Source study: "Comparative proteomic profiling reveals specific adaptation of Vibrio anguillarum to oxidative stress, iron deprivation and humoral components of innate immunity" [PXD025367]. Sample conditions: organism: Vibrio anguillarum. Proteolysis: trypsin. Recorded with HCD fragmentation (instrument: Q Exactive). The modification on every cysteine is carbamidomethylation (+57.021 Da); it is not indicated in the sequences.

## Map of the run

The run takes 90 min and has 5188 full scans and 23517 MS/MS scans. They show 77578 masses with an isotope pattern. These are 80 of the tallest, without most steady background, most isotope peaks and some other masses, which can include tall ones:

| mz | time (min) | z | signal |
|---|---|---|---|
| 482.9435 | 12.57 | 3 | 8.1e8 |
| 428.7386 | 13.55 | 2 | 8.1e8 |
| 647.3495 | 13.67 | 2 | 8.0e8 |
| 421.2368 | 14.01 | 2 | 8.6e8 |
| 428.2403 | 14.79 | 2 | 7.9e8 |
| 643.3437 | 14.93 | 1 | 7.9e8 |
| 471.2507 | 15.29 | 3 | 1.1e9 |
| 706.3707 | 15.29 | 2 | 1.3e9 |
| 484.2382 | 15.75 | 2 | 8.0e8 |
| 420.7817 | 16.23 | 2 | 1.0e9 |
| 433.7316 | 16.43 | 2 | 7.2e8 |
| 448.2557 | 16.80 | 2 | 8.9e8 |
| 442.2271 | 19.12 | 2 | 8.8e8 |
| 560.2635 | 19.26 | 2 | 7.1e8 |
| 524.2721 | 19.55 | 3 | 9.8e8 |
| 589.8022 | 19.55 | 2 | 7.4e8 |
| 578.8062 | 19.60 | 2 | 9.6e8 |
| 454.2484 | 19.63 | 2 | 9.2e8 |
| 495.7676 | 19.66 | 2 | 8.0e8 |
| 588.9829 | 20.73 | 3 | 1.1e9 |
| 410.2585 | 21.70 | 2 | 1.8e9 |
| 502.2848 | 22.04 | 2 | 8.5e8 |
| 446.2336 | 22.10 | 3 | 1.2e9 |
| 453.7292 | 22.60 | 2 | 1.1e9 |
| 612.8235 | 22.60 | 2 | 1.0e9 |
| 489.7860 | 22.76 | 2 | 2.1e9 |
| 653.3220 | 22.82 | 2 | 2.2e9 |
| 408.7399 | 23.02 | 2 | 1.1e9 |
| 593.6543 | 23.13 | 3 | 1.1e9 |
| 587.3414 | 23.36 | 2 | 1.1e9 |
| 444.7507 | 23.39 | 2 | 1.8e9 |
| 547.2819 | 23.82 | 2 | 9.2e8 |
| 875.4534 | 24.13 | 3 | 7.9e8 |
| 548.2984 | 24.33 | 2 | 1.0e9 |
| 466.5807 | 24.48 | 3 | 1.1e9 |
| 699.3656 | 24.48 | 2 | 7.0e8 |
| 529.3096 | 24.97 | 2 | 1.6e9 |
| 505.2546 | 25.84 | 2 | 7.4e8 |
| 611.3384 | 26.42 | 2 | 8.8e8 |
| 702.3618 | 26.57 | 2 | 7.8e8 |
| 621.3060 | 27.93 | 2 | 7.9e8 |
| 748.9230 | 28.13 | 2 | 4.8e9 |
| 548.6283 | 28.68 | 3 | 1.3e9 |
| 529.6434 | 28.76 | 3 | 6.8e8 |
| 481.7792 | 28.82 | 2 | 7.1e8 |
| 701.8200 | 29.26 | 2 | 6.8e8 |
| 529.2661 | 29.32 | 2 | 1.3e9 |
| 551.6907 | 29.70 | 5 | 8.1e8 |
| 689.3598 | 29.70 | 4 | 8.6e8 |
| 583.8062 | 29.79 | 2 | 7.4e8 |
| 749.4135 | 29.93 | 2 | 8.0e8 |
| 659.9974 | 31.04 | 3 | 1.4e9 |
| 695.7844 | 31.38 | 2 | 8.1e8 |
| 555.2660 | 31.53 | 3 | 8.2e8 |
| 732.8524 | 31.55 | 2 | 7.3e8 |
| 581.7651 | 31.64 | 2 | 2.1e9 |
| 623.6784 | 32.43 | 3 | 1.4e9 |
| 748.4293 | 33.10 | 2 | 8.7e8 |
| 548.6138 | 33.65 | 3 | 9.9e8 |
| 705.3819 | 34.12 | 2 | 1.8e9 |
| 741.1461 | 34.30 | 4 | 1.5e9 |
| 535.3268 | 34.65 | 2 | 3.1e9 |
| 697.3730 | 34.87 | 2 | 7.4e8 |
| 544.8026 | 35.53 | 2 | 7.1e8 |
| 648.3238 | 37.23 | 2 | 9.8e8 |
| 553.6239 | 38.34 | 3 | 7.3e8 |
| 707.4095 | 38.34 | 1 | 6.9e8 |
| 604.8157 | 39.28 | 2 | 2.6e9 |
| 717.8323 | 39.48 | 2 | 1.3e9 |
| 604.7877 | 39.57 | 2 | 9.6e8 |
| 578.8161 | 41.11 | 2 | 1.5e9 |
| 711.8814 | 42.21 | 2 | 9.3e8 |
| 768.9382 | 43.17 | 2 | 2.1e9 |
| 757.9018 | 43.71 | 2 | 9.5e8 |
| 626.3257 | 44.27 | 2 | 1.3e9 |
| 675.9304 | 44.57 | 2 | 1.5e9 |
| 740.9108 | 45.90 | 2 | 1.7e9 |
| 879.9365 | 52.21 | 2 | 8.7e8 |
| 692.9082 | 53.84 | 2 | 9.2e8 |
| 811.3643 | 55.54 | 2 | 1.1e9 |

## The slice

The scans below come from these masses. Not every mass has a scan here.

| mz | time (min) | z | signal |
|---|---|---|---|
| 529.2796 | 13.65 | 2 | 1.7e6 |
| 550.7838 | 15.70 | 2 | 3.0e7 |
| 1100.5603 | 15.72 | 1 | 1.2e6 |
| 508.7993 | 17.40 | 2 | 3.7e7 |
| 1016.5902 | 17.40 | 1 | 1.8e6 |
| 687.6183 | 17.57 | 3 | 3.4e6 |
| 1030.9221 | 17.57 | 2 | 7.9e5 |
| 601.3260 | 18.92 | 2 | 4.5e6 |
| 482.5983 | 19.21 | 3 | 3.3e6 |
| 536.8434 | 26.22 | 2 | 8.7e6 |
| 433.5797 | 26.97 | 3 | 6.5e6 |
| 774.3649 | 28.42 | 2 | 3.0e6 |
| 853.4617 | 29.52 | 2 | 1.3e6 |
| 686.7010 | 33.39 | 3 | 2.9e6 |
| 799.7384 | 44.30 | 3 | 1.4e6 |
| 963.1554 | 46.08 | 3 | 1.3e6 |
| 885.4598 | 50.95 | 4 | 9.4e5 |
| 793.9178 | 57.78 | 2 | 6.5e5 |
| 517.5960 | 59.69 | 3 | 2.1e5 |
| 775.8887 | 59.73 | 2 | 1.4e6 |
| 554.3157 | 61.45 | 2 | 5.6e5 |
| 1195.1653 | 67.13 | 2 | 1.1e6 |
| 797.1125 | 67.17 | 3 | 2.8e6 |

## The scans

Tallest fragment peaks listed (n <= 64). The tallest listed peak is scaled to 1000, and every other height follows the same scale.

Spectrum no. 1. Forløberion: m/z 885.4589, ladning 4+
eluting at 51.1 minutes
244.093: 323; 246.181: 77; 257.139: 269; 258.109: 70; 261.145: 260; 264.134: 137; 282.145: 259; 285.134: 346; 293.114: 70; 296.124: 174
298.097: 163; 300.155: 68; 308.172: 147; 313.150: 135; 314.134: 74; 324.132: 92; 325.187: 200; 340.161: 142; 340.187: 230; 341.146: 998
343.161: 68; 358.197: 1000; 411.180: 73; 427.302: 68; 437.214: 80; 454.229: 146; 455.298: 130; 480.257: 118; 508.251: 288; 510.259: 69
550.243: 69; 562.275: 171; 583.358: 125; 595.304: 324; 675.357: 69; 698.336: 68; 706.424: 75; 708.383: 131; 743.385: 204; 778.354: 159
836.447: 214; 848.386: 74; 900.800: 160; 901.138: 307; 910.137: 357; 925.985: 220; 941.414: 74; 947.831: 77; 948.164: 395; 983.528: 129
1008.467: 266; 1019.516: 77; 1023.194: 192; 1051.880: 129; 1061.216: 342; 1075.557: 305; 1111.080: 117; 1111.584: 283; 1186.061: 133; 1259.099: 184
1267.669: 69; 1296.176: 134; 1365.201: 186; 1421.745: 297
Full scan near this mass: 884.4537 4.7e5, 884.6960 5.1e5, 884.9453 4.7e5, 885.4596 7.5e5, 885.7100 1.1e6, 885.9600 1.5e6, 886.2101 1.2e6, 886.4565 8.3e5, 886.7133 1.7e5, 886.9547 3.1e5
Peak identities:
261.145,y2
358.197,y3
698.336,y6
455.298,b4
583.358,b5
743.385,b6
925.985,b15²⁺
1075.557,b18²⁺
1111.080,b19²⁺
1267.669,b22²⁺
1296.176,b23²⁺
910.137,b24³⁺
947.831,b25³⁺
1023.194,b27³⁺
1061.216,b28³⁺
340.187,y3-H2O
454.229,y4-H2O
325.187,b3-NH3
427.302,a4
258.109,int. ADA
300.155,int. LAD
308.172,int. GHI
324.132,int. EGH
341.146,int. PQ[Deamidated]N
437.214,int. EGHI
1111.584,b19²⁺ 13C
Interpretation: KVNIQCPIECLRPELLADALAEGHIPQ[Deamidated]NPLE
Assignment confidence: about even, 55%
Also possible: KVNIQCPIECLRPELLADALAEGHIPQN[Deamidated]PLE (less likely, 30%)
The fragments leave the site open.

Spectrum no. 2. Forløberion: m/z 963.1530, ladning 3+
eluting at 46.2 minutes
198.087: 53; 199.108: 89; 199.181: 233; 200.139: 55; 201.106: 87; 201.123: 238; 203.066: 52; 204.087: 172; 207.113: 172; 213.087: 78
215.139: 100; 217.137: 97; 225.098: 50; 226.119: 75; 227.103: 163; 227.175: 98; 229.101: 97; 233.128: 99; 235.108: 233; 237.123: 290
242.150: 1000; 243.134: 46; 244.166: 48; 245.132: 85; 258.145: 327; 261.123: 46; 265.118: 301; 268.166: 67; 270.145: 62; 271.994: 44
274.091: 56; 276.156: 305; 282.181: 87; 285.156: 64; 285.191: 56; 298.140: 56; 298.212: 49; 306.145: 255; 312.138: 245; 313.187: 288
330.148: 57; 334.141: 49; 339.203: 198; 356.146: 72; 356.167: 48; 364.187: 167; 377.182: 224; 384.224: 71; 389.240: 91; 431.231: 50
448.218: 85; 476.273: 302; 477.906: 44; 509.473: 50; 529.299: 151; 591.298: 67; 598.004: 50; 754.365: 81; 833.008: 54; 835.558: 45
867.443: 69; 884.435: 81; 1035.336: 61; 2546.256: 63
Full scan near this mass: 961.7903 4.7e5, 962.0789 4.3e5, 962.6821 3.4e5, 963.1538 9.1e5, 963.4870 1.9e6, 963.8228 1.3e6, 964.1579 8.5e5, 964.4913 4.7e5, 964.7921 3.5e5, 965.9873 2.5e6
Peak identities:
276.156,y2
389.240,y3
476.273,y4
591.298,y5
754.365,y6
867.443,y7
242.150,b3
313.187,b4
258.145,y2-H2O
285.191,a4
306.145,int. AAY
377.182,int. AAYA
Interpretation: AVAAYALTLDDRDSMQSVILYDSLEK
Assignment confidence: highly likely, 90%
Also possible: none close

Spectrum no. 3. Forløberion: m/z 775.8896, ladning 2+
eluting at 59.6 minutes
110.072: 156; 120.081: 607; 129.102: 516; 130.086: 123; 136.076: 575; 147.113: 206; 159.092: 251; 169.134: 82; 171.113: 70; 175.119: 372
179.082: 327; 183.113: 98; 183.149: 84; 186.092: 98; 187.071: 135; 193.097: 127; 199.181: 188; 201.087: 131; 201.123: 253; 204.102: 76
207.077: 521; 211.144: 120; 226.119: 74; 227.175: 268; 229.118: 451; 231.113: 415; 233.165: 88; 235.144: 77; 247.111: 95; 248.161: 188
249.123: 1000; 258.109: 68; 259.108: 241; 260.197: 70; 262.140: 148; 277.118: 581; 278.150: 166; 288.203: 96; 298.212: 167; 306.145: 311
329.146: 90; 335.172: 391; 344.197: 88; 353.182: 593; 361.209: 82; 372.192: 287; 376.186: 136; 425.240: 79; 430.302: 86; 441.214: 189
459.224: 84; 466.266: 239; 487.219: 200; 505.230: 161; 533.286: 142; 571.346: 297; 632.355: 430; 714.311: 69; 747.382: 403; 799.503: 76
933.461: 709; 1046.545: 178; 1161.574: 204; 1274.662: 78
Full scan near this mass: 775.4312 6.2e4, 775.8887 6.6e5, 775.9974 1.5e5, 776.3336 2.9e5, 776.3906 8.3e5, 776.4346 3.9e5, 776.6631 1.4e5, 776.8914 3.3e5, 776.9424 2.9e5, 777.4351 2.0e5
Peak identities:
175.119,y1
288.203,y2
533.286,y4
632.355,y5
747.382,y6
933.461,y7
1046.545,y8
1161.574,y9
1274.662,y10
277.118,b2
505.230,b4
259.108,b2-H2O
372.192,b3-H2O
487.219,b4-H2O
249.123,a2
329.146,int. DVN
376.186,int. FLD
120.081,imm F
159.092,imm W
Interpretation: EFLDIWDVNMLR
Assignment confidence: almost certain, 99%
Also possible: none close

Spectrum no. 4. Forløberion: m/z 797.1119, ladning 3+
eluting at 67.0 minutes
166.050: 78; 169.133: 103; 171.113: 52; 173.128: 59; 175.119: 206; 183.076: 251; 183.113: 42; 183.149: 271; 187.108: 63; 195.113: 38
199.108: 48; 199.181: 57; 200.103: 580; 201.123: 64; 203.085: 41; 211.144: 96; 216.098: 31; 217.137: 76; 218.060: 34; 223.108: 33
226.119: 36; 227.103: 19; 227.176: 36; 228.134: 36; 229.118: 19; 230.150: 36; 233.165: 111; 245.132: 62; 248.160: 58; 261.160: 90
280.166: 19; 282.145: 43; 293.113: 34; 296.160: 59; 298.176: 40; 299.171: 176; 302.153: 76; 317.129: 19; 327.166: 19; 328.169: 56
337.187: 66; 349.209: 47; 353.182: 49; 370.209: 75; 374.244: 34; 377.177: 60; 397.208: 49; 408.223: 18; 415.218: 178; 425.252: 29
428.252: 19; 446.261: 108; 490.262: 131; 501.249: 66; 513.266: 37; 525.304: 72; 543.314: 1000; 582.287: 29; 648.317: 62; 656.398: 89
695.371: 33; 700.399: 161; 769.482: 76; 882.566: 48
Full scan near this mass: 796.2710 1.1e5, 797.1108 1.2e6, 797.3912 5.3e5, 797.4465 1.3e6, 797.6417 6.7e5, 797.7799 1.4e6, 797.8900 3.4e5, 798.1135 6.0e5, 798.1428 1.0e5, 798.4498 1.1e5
Peak identities:
248.160,y2
349.209,y3
446.261,y4
543.314,y5
656.398,y6
769.482,y7
882.566,y8
200.103,b2
299.171,b3
370.209,b4
501.249,b5
648.317,b6
230.150,y2-H2O
428.252,y4-H2O
525.304,y5-H2O
183.076,b2-NH3
282.145,b3-NH3
353.182,b4-NH3
171.113,int. VA
173.128,int. LS-CO
183.113,int. LS-H2O
183.149,int. PL-CO
195.113,int. PP
199.108,int. PT
199.181,int. IL-CO
201.123,int. LS
203.085,int. AM
211.144,int. PL
216.098,int. SGA
227.176,int. IL
228.134,int. QV
233.165,int. LF-CO
261.160,int. LF
280.166,int. PLS-H2O
296.160,int. PPT
298.176,int. PLS
302.153,int. VAM
374.244,int. LFI
397.208,int. PPTT
513.266,int. PLSGAS
Interpretation: AQVAMFPLSGASSLFILLPPTTK
Assignment confidence: almost certain, 99%
Also possible: none close

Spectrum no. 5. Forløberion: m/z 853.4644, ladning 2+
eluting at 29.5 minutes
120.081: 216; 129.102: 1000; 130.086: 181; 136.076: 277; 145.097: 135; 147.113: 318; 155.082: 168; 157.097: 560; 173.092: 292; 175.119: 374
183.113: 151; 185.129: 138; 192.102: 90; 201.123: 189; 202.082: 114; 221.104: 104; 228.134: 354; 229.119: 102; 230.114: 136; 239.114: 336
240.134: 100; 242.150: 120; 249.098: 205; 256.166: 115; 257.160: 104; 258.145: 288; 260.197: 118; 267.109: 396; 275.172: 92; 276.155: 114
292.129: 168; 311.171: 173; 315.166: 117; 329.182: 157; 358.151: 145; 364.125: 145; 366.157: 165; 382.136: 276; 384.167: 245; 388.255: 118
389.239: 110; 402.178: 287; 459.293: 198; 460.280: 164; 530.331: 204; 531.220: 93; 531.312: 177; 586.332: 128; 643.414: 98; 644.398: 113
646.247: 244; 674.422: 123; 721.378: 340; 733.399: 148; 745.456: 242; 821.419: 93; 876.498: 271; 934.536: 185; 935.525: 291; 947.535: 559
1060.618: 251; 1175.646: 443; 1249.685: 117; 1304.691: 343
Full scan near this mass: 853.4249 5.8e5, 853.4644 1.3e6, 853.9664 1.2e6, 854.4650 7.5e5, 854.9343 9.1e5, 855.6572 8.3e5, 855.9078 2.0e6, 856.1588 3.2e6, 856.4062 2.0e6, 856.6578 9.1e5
Peak identities:
147.113,y1
275.172,y2
388.255,y3
459.293,y4
530.331,y5
643.414,y6
934.536,y8
1249.685,y11
157.097,b2
228.134,b3
329.182,b4
130.086,y1-NH3
257.160,y2-H2O
258.145,y2-NH3
311.171,b4-H2O
129.102,a2
256.166,int. IAA
136.076,imm Y
Interpretation: GVATQSN[Deamidated]IYQIAALQK
Assignment confidence: about even, 55%
Also possible: GVATQSNIYQ[Deamidated]IAALQK (less likely, 35%)
The fragments leave the site open.

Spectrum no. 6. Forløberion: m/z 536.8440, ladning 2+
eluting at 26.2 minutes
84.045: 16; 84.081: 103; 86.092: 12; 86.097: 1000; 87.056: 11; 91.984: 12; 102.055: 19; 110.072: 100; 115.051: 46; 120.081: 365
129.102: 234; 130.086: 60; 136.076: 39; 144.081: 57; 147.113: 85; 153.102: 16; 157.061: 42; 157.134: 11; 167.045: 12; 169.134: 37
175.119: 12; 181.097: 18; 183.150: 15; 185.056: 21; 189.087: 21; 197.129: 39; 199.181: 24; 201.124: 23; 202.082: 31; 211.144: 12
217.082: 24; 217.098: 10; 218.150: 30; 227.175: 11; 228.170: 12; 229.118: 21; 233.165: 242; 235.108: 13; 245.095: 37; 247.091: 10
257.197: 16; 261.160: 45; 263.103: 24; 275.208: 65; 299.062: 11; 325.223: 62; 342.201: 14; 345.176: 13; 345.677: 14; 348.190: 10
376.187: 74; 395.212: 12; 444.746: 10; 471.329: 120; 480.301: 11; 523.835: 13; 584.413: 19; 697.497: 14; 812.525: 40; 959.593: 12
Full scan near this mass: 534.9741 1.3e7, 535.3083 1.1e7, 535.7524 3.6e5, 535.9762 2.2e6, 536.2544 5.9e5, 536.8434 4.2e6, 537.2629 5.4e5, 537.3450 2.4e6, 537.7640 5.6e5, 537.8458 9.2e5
Peak identities:
147.113,y1
275.208,y2
471.329,y4
584.413,y5
697.497,y6
812.525,y7
959.593,y8
480.301,y8²⁺
261.160,b2
376.187,b3
129.102,y1-H2O
130.086,y1-NH3
257.197,y2-H2O
233.165,a2
348.190,a3
169.134,int. PV-CO
183.150,int. LP-CO
197.129,int. PV
199.181,int. LL-CO
201.124,int. DL-CO
211.144,int. LP
227.175,int. LL
228.170,int. VK
229.118,int. DL
235.108,int. FD-CO
263.103,int. FD
325.223,int. PVK
342.201,int. DLL
84.081,imm K-NH3
86.097,imm L/I
120.081,imm F
Interpretation: IFDLLPVKK
Assignment confidence: almost certain, 99%
Also possible: none close

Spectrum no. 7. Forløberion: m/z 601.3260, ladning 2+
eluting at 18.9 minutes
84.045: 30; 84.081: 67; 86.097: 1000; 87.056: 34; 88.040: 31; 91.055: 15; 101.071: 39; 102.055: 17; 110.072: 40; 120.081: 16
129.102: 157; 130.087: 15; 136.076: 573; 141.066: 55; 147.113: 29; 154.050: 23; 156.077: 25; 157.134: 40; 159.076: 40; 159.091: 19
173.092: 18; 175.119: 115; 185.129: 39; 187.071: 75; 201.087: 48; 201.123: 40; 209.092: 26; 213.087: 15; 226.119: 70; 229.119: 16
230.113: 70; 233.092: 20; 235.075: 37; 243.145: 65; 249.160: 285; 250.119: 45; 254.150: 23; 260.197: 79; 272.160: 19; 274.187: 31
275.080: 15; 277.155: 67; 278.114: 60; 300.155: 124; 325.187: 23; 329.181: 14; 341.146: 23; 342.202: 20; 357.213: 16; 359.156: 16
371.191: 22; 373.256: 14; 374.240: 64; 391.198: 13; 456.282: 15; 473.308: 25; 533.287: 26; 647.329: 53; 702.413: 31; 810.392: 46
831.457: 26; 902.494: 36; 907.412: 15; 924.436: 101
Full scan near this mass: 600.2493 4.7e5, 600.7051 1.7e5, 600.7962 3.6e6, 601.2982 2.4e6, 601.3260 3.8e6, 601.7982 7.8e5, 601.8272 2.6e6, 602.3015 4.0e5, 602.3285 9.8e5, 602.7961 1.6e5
Peak identities:
260.197,y2
374.240,y3
473.308,y4
702.413,y6
831.457,y7
902.494,y8
187.071,b2
300.155,b3
371.191,b4
357.213,y3-NH3
456.282,y4-NH3
810.392,b8-H2O
924.436,b9-H2O
159.076,a2
272.160,a3
157.134,int. IA-CO
173.092,int. AE-CO
185.129,int. IA
201.087,int. AE
201.123,int. DI-CO
229.119,int. DI
230.113,int. TQ
243.145,int. NK
329.181,int. TQV
341.146,int. ETQ-H2O
359.156,int. ETQ
84.045,imm E-H2O
84.081,imm K-NH3
86.097,imm L/I
87.056,imm N
88.040,imm D
101.071,imm Q
102.055,imm E
Interpretation: ADIAETQVNKL
Assignment confidence: almost certain, 99%
Also possible: none close

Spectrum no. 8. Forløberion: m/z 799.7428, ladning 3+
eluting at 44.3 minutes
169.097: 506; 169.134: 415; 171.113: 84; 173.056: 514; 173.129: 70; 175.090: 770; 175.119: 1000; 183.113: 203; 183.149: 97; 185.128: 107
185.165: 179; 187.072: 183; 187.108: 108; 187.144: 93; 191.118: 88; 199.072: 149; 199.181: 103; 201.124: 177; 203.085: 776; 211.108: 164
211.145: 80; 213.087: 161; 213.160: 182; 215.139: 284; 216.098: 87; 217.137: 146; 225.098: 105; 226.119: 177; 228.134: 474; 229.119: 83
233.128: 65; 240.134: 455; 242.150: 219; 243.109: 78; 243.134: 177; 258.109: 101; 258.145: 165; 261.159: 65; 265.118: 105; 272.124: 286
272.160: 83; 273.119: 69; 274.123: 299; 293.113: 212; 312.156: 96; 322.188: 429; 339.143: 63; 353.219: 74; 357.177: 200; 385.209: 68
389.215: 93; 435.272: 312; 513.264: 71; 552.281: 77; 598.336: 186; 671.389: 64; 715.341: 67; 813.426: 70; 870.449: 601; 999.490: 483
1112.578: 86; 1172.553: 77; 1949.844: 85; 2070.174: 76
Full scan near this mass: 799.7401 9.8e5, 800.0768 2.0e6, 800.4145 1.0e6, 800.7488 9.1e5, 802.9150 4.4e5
Peak identities:
175.119,y1
322.188,y2
435.272,y3
598.336,y4
813.426,y6
870.449,y7
999.490,y8
1112.578,y9
203.085,b2
274.123,b3
1172.553,b12
175.090,a2
240.134,int. VTG-H2O
258.145,int. VTG
272.160,int. TGL
273.119,int. GSQ
339.143,int. SHN
Interpretation: AMAFGVSHNVTGLIEGSQYLFR
Assignment confidence: almost certain, 99%
Also possible: none close
Likely interfering peptide: VQEVGVLQPAAISVYEYYNQK [z=3] - b2 228.134, b3 357.177, y3 389.215, b5 513.264, y4 552.281, y5 715.341

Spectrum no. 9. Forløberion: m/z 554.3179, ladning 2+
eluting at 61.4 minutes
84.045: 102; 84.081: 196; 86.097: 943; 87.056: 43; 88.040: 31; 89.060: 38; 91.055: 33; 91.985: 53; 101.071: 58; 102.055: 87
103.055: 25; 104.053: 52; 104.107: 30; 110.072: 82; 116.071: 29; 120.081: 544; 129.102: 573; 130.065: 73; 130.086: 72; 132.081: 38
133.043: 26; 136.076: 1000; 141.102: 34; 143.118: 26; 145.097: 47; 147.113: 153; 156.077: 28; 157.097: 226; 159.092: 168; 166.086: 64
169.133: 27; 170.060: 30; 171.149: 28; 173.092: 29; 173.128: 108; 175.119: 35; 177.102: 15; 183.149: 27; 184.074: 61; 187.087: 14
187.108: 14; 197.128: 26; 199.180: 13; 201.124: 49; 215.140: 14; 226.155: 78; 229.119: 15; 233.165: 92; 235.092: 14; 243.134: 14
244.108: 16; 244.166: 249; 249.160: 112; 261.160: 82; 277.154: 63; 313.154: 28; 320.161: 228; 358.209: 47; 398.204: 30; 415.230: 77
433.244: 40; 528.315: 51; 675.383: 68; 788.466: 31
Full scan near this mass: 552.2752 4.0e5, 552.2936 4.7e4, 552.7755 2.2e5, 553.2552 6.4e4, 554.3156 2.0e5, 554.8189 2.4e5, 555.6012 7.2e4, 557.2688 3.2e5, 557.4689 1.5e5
Peak identities:
147.113,y1
244.166,y2
358.209,y3
415.230,y4
528.315,y5
675.383,y6
788.466,y7
157.097,b1
320.161,b2
433.244,b3
130.086,y1-NH3
226.155,y2-H2O
398.204,y4-NH3
129.102,a1
233.165,int. LF-CO
249.160,int. YL-CO
261.160,int. LF
277.154,int. YL
84.081,imm K-NH3
86.097,imm L/I
87.056,imm N
120.081,imm F
136.076,imm Y
Interpretation: [Carbamyl]-LYLFIGNPK
Assignment confidence: highly likely, 90%
Also possible: none close

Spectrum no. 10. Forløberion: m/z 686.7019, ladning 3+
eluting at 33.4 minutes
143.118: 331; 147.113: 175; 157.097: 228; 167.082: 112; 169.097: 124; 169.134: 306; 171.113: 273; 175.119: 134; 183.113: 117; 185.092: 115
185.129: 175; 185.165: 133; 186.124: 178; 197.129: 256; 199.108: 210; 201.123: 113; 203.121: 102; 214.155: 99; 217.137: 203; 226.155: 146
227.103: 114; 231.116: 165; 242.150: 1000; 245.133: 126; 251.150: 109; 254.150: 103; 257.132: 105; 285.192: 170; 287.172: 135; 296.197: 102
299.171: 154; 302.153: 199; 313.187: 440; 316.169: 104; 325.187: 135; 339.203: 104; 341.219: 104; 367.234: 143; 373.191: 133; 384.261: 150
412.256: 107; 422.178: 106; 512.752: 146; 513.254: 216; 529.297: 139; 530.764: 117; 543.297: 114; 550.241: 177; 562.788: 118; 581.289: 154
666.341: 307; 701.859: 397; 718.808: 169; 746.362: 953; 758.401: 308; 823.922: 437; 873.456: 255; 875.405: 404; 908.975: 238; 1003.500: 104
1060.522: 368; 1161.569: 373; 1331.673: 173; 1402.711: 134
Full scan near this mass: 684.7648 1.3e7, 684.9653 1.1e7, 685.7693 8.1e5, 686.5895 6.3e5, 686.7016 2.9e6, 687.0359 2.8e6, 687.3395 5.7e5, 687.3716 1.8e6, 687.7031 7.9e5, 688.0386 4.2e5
Peak identities:
175.119,y1
422.178,y3
550.241,y4
746.362,y6
875.405,y7
1003.500,y8
1060.522,y9
530.764,y9²⁺
1161.569,y10
581.289,y10²⁺
1331.673,y12
666.341,y12²⁺
1402.711,y13
701.859,y13²⁺
758.401,y14²⁺
823.922,y15²⁺
873.456,y16²⁺
908.975,y17²⁺
242.150,b3
313.187,b4
412.256,b5
543.297,b6
214.155,a3
285.192,a4
384.261,a5
143.118,int. GI-CO
169.134,int. PV-CO
171.113,int. GI
185.129,int. IA
186.124,int. GK
197.129,int. PV
199.108,int. EP-CO
203.121,int. VM-CO
217.137,int. ML-CO
227.103,int. EP
231.116,int. VM
245.133,int. ML
287.172,int. TGK
302.153,int. AVM
316.169,int. MLA
325.187,int. PVQ
341.219,int. GIAV
373.191,int. MLAG
Interpretation: AGIAVMLAGLTGKEPVQCSR
Assignment confidence: almost certain, 99%
Also possible: none close

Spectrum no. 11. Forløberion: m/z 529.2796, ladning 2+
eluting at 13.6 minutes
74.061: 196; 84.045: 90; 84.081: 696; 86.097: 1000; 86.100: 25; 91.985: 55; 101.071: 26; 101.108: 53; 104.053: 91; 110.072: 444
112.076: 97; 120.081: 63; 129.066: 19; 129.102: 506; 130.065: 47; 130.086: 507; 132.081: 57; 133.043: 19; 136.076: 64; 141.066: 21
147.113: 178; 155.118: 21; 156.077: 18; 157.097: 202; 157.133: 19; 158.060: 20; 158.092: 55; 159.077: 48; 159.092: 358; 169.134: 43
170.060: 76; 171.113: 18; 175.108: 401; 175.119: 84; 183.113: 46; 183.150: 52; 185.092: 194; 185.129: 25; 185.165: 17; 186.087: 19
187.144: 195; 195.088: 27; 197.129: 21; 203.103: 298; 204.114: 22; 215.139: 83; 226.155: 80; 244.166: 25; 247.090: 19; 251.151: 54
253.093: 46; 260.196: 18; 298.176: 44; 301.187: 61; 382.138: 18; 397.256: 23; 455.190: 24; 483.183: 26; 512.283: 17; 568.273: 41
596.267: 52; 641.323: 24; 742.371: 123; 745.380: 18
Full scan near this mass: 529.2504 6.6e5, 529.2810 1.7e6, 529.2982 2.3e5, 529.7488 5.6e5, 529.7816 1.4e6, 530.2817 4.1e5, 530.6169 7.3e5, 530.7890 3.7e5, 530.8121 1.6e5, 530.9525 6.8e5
Peak identities:
147.113,y1
260.196,y2
397.256,y3
512.283,y4
641.323,y5
742.371,y6
203.103,b2
129.102,y1-H2O
130.086,y1-NH3
185.092,b2-H2O
298.176,b3-H2O
74.061,a1
175.108,a2
187.144,int. TI-CO
197.129,int. TI-H2O
215.139,int. TI
251.151,int. HL
253.093,int. DH
382.138,int. EDH
483.183,int. TEDH
84.045,imm E-H2O
84.081,imm K-NH3
86.097,imm L/I
101.108,imm K
110.072,imm H
Interpretation: TTITEDHLK
Assignment confidence: almost certain, 99%
Also possible: none close

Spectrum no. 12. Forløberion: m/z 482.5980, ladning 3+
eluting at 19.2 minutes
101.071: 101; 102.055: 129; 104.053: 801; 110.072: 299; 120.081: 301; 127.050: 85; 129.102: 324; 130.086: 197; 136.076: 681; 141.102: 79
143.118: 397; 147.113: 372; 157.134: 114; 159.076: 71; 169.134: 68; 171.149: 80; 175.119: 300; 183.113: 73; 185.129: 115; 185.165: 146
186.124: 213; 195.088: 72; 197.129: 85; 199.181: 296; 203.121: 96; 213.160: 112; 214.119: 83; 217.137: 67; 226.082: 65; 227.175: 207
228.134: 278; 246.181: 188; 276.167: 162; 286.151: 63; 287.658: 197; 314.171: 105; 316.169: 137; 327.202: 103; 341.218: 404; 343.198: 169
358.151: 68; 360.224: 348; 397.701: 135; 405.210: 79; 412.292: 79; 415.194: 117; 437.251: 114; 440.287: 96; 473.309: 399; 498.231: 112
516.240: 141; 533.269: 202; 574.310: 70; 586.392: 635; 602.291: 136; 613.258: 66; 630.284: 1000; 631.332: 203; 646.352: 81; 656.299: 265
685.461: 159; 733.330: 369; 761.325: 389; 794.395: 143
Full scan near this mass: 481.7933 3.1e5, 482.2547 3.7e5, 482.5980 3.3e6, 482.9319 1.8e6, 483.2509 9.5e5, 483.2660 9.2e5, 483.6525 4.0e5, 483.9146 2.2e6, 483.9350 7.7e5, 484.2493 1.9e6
Peak identities:
147.113,y1
246.181,y2
360.224,y3
473.309,y4
586.392,y5
685.461,y6
286.151,b2
415.194,b3
516.240,b4
630.284,b5
761.325,b6
129.102,y1-H2O
130.086,y1-NH3
343.198,y3-NH3
498.231,b4-H2O
613.258,b5-NH3
602.291,a5
733.330,a6
327.202,int. INV
341.218,int. IIN
440.287,int. VIIN
102.055,imm E
104.053,imm M
Interpretation: REETNMVIINVK
Assignment confidence: almost certain, 99%
Also possible: none close
Likely interfering peptide: IAELENQLQETR [z=3] - y1 175.119, b2 185.129, y2 276.167, b3 314.171, y3 405.210, y4 533.269, y5 646.352

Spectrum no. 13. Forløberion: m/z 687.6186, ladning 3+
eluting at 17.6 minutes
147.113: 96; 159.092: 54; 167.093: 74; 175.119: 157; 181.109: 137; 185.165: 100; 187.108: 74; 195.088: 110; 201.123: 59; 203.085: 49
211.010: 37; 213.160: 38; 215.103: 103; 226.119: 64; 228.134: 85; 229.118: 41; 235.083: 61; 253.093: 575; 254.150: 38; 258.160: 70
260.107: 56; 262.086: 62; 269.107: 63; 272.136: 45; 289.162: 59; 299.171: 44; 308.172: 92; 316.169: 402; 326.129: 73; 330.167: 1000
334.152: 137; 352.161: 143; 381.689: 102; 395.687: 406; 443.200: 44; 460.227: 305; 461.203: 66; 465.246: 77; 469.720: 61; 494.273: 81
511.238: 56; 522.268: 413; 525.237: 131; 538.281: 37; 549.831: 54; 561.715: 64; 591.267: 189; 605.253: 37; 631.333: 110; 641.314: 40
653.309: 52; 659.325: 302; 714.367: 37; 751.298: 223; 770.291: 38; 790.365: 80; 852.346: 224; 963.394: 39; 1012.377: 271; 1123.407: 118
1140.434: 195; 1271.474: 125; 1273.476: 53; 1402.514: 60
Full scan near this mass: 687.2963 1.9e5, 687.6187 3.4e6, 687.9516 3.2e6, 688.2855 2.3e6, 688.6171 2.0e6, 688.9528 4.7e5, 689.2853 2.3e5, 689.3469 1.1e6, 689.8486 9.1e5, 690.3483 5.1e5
Peak identities:
175.119,y1
289.162,y2
460.227,y4
591.267,y5
751.298,y6
852.346,y7
1012.377,y8
1140.434,y9
1271.474,y10
1402.514,y11
770.291,y12²⁺
253.093,b2
352.161,b3
465.246,b4
522.268,b5
659.325,b6
330.167,b6²⁺
790.365,b7
395.687,b7²⁺
461.203,b8²⁺
525.237,b9²⁺
605.253,b10²⁺
272.136,y2-NH3
443.200,y4-NH3
1123.407,y9-NH3
561.715,y9-H2O²⁺
235.083,b2-H2O
334.152,b3-H2O
641.314,b6-H2O
494.273,a5
631.333,a6
167.093,int. GH-CO
185.165,int. VL-CO
187.108,int. DV-CO
195.088,int. GH
213.160,int. VL
215.103,int. DV
260.107,int. MQ
262.086,int. CT
269.107,int. HM
308.172,int. LGH
326.129,int. GHM
Interpretation: HDVLGHMMQCTCMGNNR
Assignment confidence: almost certain, 99%
Also possible: none close

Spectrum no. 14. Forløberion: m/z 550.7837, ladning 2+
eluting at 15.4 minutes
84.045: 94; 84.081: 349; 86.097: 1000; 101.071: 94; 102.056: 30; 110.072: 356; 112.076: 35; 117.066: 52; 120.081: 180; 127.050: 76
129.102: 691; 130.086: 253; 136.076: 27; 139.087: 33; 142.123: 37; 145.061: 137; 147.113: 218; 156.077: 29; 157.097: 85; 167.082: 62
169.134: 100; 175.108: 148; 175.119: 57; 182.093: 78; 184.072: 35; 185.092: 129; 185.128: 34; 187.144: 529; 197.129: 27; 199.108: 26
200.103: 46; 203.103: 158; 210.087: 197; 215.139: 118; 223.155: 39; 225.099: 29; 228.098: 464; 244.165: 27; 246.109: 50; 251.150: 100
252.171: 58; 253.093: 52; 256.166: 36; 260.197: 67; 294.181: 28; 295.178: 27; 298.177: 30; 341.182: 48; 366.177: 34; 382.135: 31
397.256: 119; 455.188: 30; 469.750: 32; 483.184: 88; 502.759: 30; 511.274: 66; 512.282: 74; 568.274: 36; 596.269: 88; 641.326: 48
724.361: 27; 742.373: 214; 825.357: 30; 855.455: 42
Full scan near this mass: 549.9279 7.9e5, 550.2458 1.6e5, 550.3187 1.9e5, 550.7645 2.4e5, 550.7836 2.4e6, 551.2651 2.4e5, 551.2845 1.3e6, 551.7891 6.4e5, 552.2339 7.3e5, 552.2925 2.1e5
Relative to scan 11, this peptide measures about 43.01 Da heavier. The peaks in common include that scan's y1, y2, y3, y4, y5 and y6. Shifted by that mass: scan 11's b2 to 246.109.
Peak identities:
147.113,y1
260.197,y2
397.256,y3
512.282,y4
641.326,y5
742.373,y6
855.455,y7
145.061,b1
246.109,b2
129.102,y1-H2O
130.086,y1-NH3
724.361,y6-H2O
469.750,y8-H2O²⁺
228.098,b2-H2O
341.182,b3-H2O
117.066,a1
187.144,int. TI-CO
197.129,int. TI-H2O
215.139,int. TI
223.155,int. HL-CO
225.099,int. DH-CO
251.150,int. HL
253.093,int. DH
366.177,int. DHL
382.135,int. EDH
483.184,int. TEDH
84.045,imm E-H2O
84.081,imm K-NH3
86.097,imm L/I
102.056,imm E
110.072,imm H
Interpretation: [Carbamyl]-TTITEDHLK
Assignment confidence: highly likely, 90%
Also possible: none close

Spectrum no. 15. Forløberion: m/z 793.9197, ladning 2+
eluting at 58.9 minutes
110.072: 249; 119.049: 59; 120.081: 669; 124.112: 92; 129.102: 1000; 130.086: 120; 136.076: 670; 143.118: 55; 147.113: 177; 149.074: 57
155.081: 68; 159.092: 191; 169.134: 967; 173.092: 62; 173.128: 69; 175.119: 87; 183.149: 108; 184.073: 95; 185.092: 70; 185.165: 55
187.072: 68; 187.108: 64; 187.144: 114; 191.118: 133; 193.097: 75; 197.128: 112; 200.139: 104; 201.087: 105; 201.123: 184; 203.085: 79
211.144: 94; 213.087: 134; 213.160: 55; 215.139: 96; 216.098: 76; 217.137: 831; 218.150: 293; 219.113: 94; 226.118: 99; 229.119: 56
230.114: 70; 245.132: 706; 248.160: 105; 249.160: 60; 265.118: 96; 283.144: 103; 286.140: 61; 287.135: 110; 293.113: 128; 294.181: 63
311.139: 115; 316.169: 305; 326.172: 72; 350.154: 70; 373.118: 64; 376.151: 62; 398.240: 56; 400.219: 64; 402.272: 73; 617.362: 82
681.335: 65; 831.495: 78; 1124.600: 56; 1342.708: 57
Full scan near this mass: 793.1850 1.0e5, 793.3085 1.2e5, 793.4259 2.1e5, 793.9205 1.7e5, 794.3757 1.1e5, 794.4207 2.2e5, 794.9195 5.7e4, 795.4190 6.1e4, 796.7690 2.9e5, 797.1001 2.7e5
Peak identities: none
Interpretation: unassigned

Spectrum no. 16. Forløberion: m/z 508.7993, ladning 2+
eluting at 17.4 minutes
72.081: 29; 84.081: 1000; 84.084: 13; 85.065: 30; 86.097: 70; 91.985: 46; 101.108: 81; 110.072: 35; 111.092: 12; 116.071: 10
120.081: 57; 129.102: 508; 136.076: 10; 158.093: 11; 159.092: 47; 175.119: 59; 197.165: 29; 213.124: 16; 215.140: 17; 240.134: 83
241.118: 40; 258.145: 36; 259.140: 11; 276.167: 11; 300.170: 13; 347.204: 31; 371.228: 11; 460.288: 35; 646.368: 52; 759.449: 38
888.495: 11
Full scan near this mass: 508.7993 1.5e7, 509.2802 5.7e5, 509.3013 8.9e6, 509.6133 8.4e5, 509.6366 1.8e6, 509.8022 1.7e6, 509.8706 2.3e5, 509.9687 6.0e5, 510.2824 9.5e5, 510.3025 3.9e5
Peak identities:
175.119,y1
276.167,y2
347.204,y3
460.288,y4
646.368,y5
759.449,y6
888.495,y7
258.145,b2
371.228,b3
158.093,y1-NH3
259.140,y2-NH3
240.134,b2-H2O
241.118,b2-NH3
101.108,a1
84.081,imm K-NH3
86.097,imm L/I
159.092,imm W
Interpretation: KEIWLATR
Assignment confidence: almost certain, 99%
Also possible: none close

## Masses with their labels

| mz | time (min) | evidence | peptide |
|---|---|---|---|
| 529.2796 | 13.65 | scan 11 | TTITEDHLK |
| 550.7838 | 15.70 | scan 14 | [Carbamyl]-TTITEDHLK |
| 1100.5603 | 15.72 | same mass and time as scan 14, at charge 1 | [Carbamyl]-TTITEDHLK |
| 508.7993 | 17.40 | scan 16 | KEIWLATR |
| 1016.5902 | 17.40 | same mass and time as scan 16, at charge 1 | KEIWLATR |
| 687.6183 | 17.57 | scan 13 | HDVLGHMMQCTCMGNNR |
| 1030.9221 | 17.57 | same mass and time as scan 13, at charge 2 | HDVLGHMMQCTCMGNNR |
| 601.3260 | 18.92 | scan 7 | ADIAETQVNKL |
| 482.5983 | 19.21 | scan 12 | REETNMVIINVK |
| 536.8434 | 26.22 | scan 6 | IFDLLPVKK |
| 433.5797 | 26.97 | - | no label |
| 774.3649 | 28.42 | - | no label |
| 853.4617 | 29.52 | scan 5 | GVATQSN[Deamidated]IYQIAALQK (site uncertain) |
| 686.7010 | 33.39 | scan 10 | AGIAVMLAGLTGKEPVQCSR |
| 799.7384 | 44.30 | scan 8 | AMAFGVSHNVTGLIEGSQYLFR |
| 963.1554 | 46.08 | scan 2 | AVAAYALTLDDRDSMQSVILYDSLEK |
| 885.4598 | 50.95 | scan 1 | KVNIQCPIECLRPELLADALAEGHIPQ[Deamidated]NPLE (site uncertain) |
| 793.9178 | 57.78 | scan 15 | no label |
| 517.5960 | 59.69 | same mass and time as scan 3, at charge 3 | EFLDIWDVNMLR |
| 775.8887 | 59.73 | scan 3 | EFLDIWDVNMLR |
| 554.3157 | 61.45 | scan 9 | [Carbamyl]-LYLFIGNPK |
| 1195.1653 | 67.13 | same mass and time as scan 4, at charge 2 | AQVAMFPLSGASSLFILLPPTTK |
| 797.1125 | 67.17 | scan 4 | AQVAMFPLSGASSLFILLPPTTK |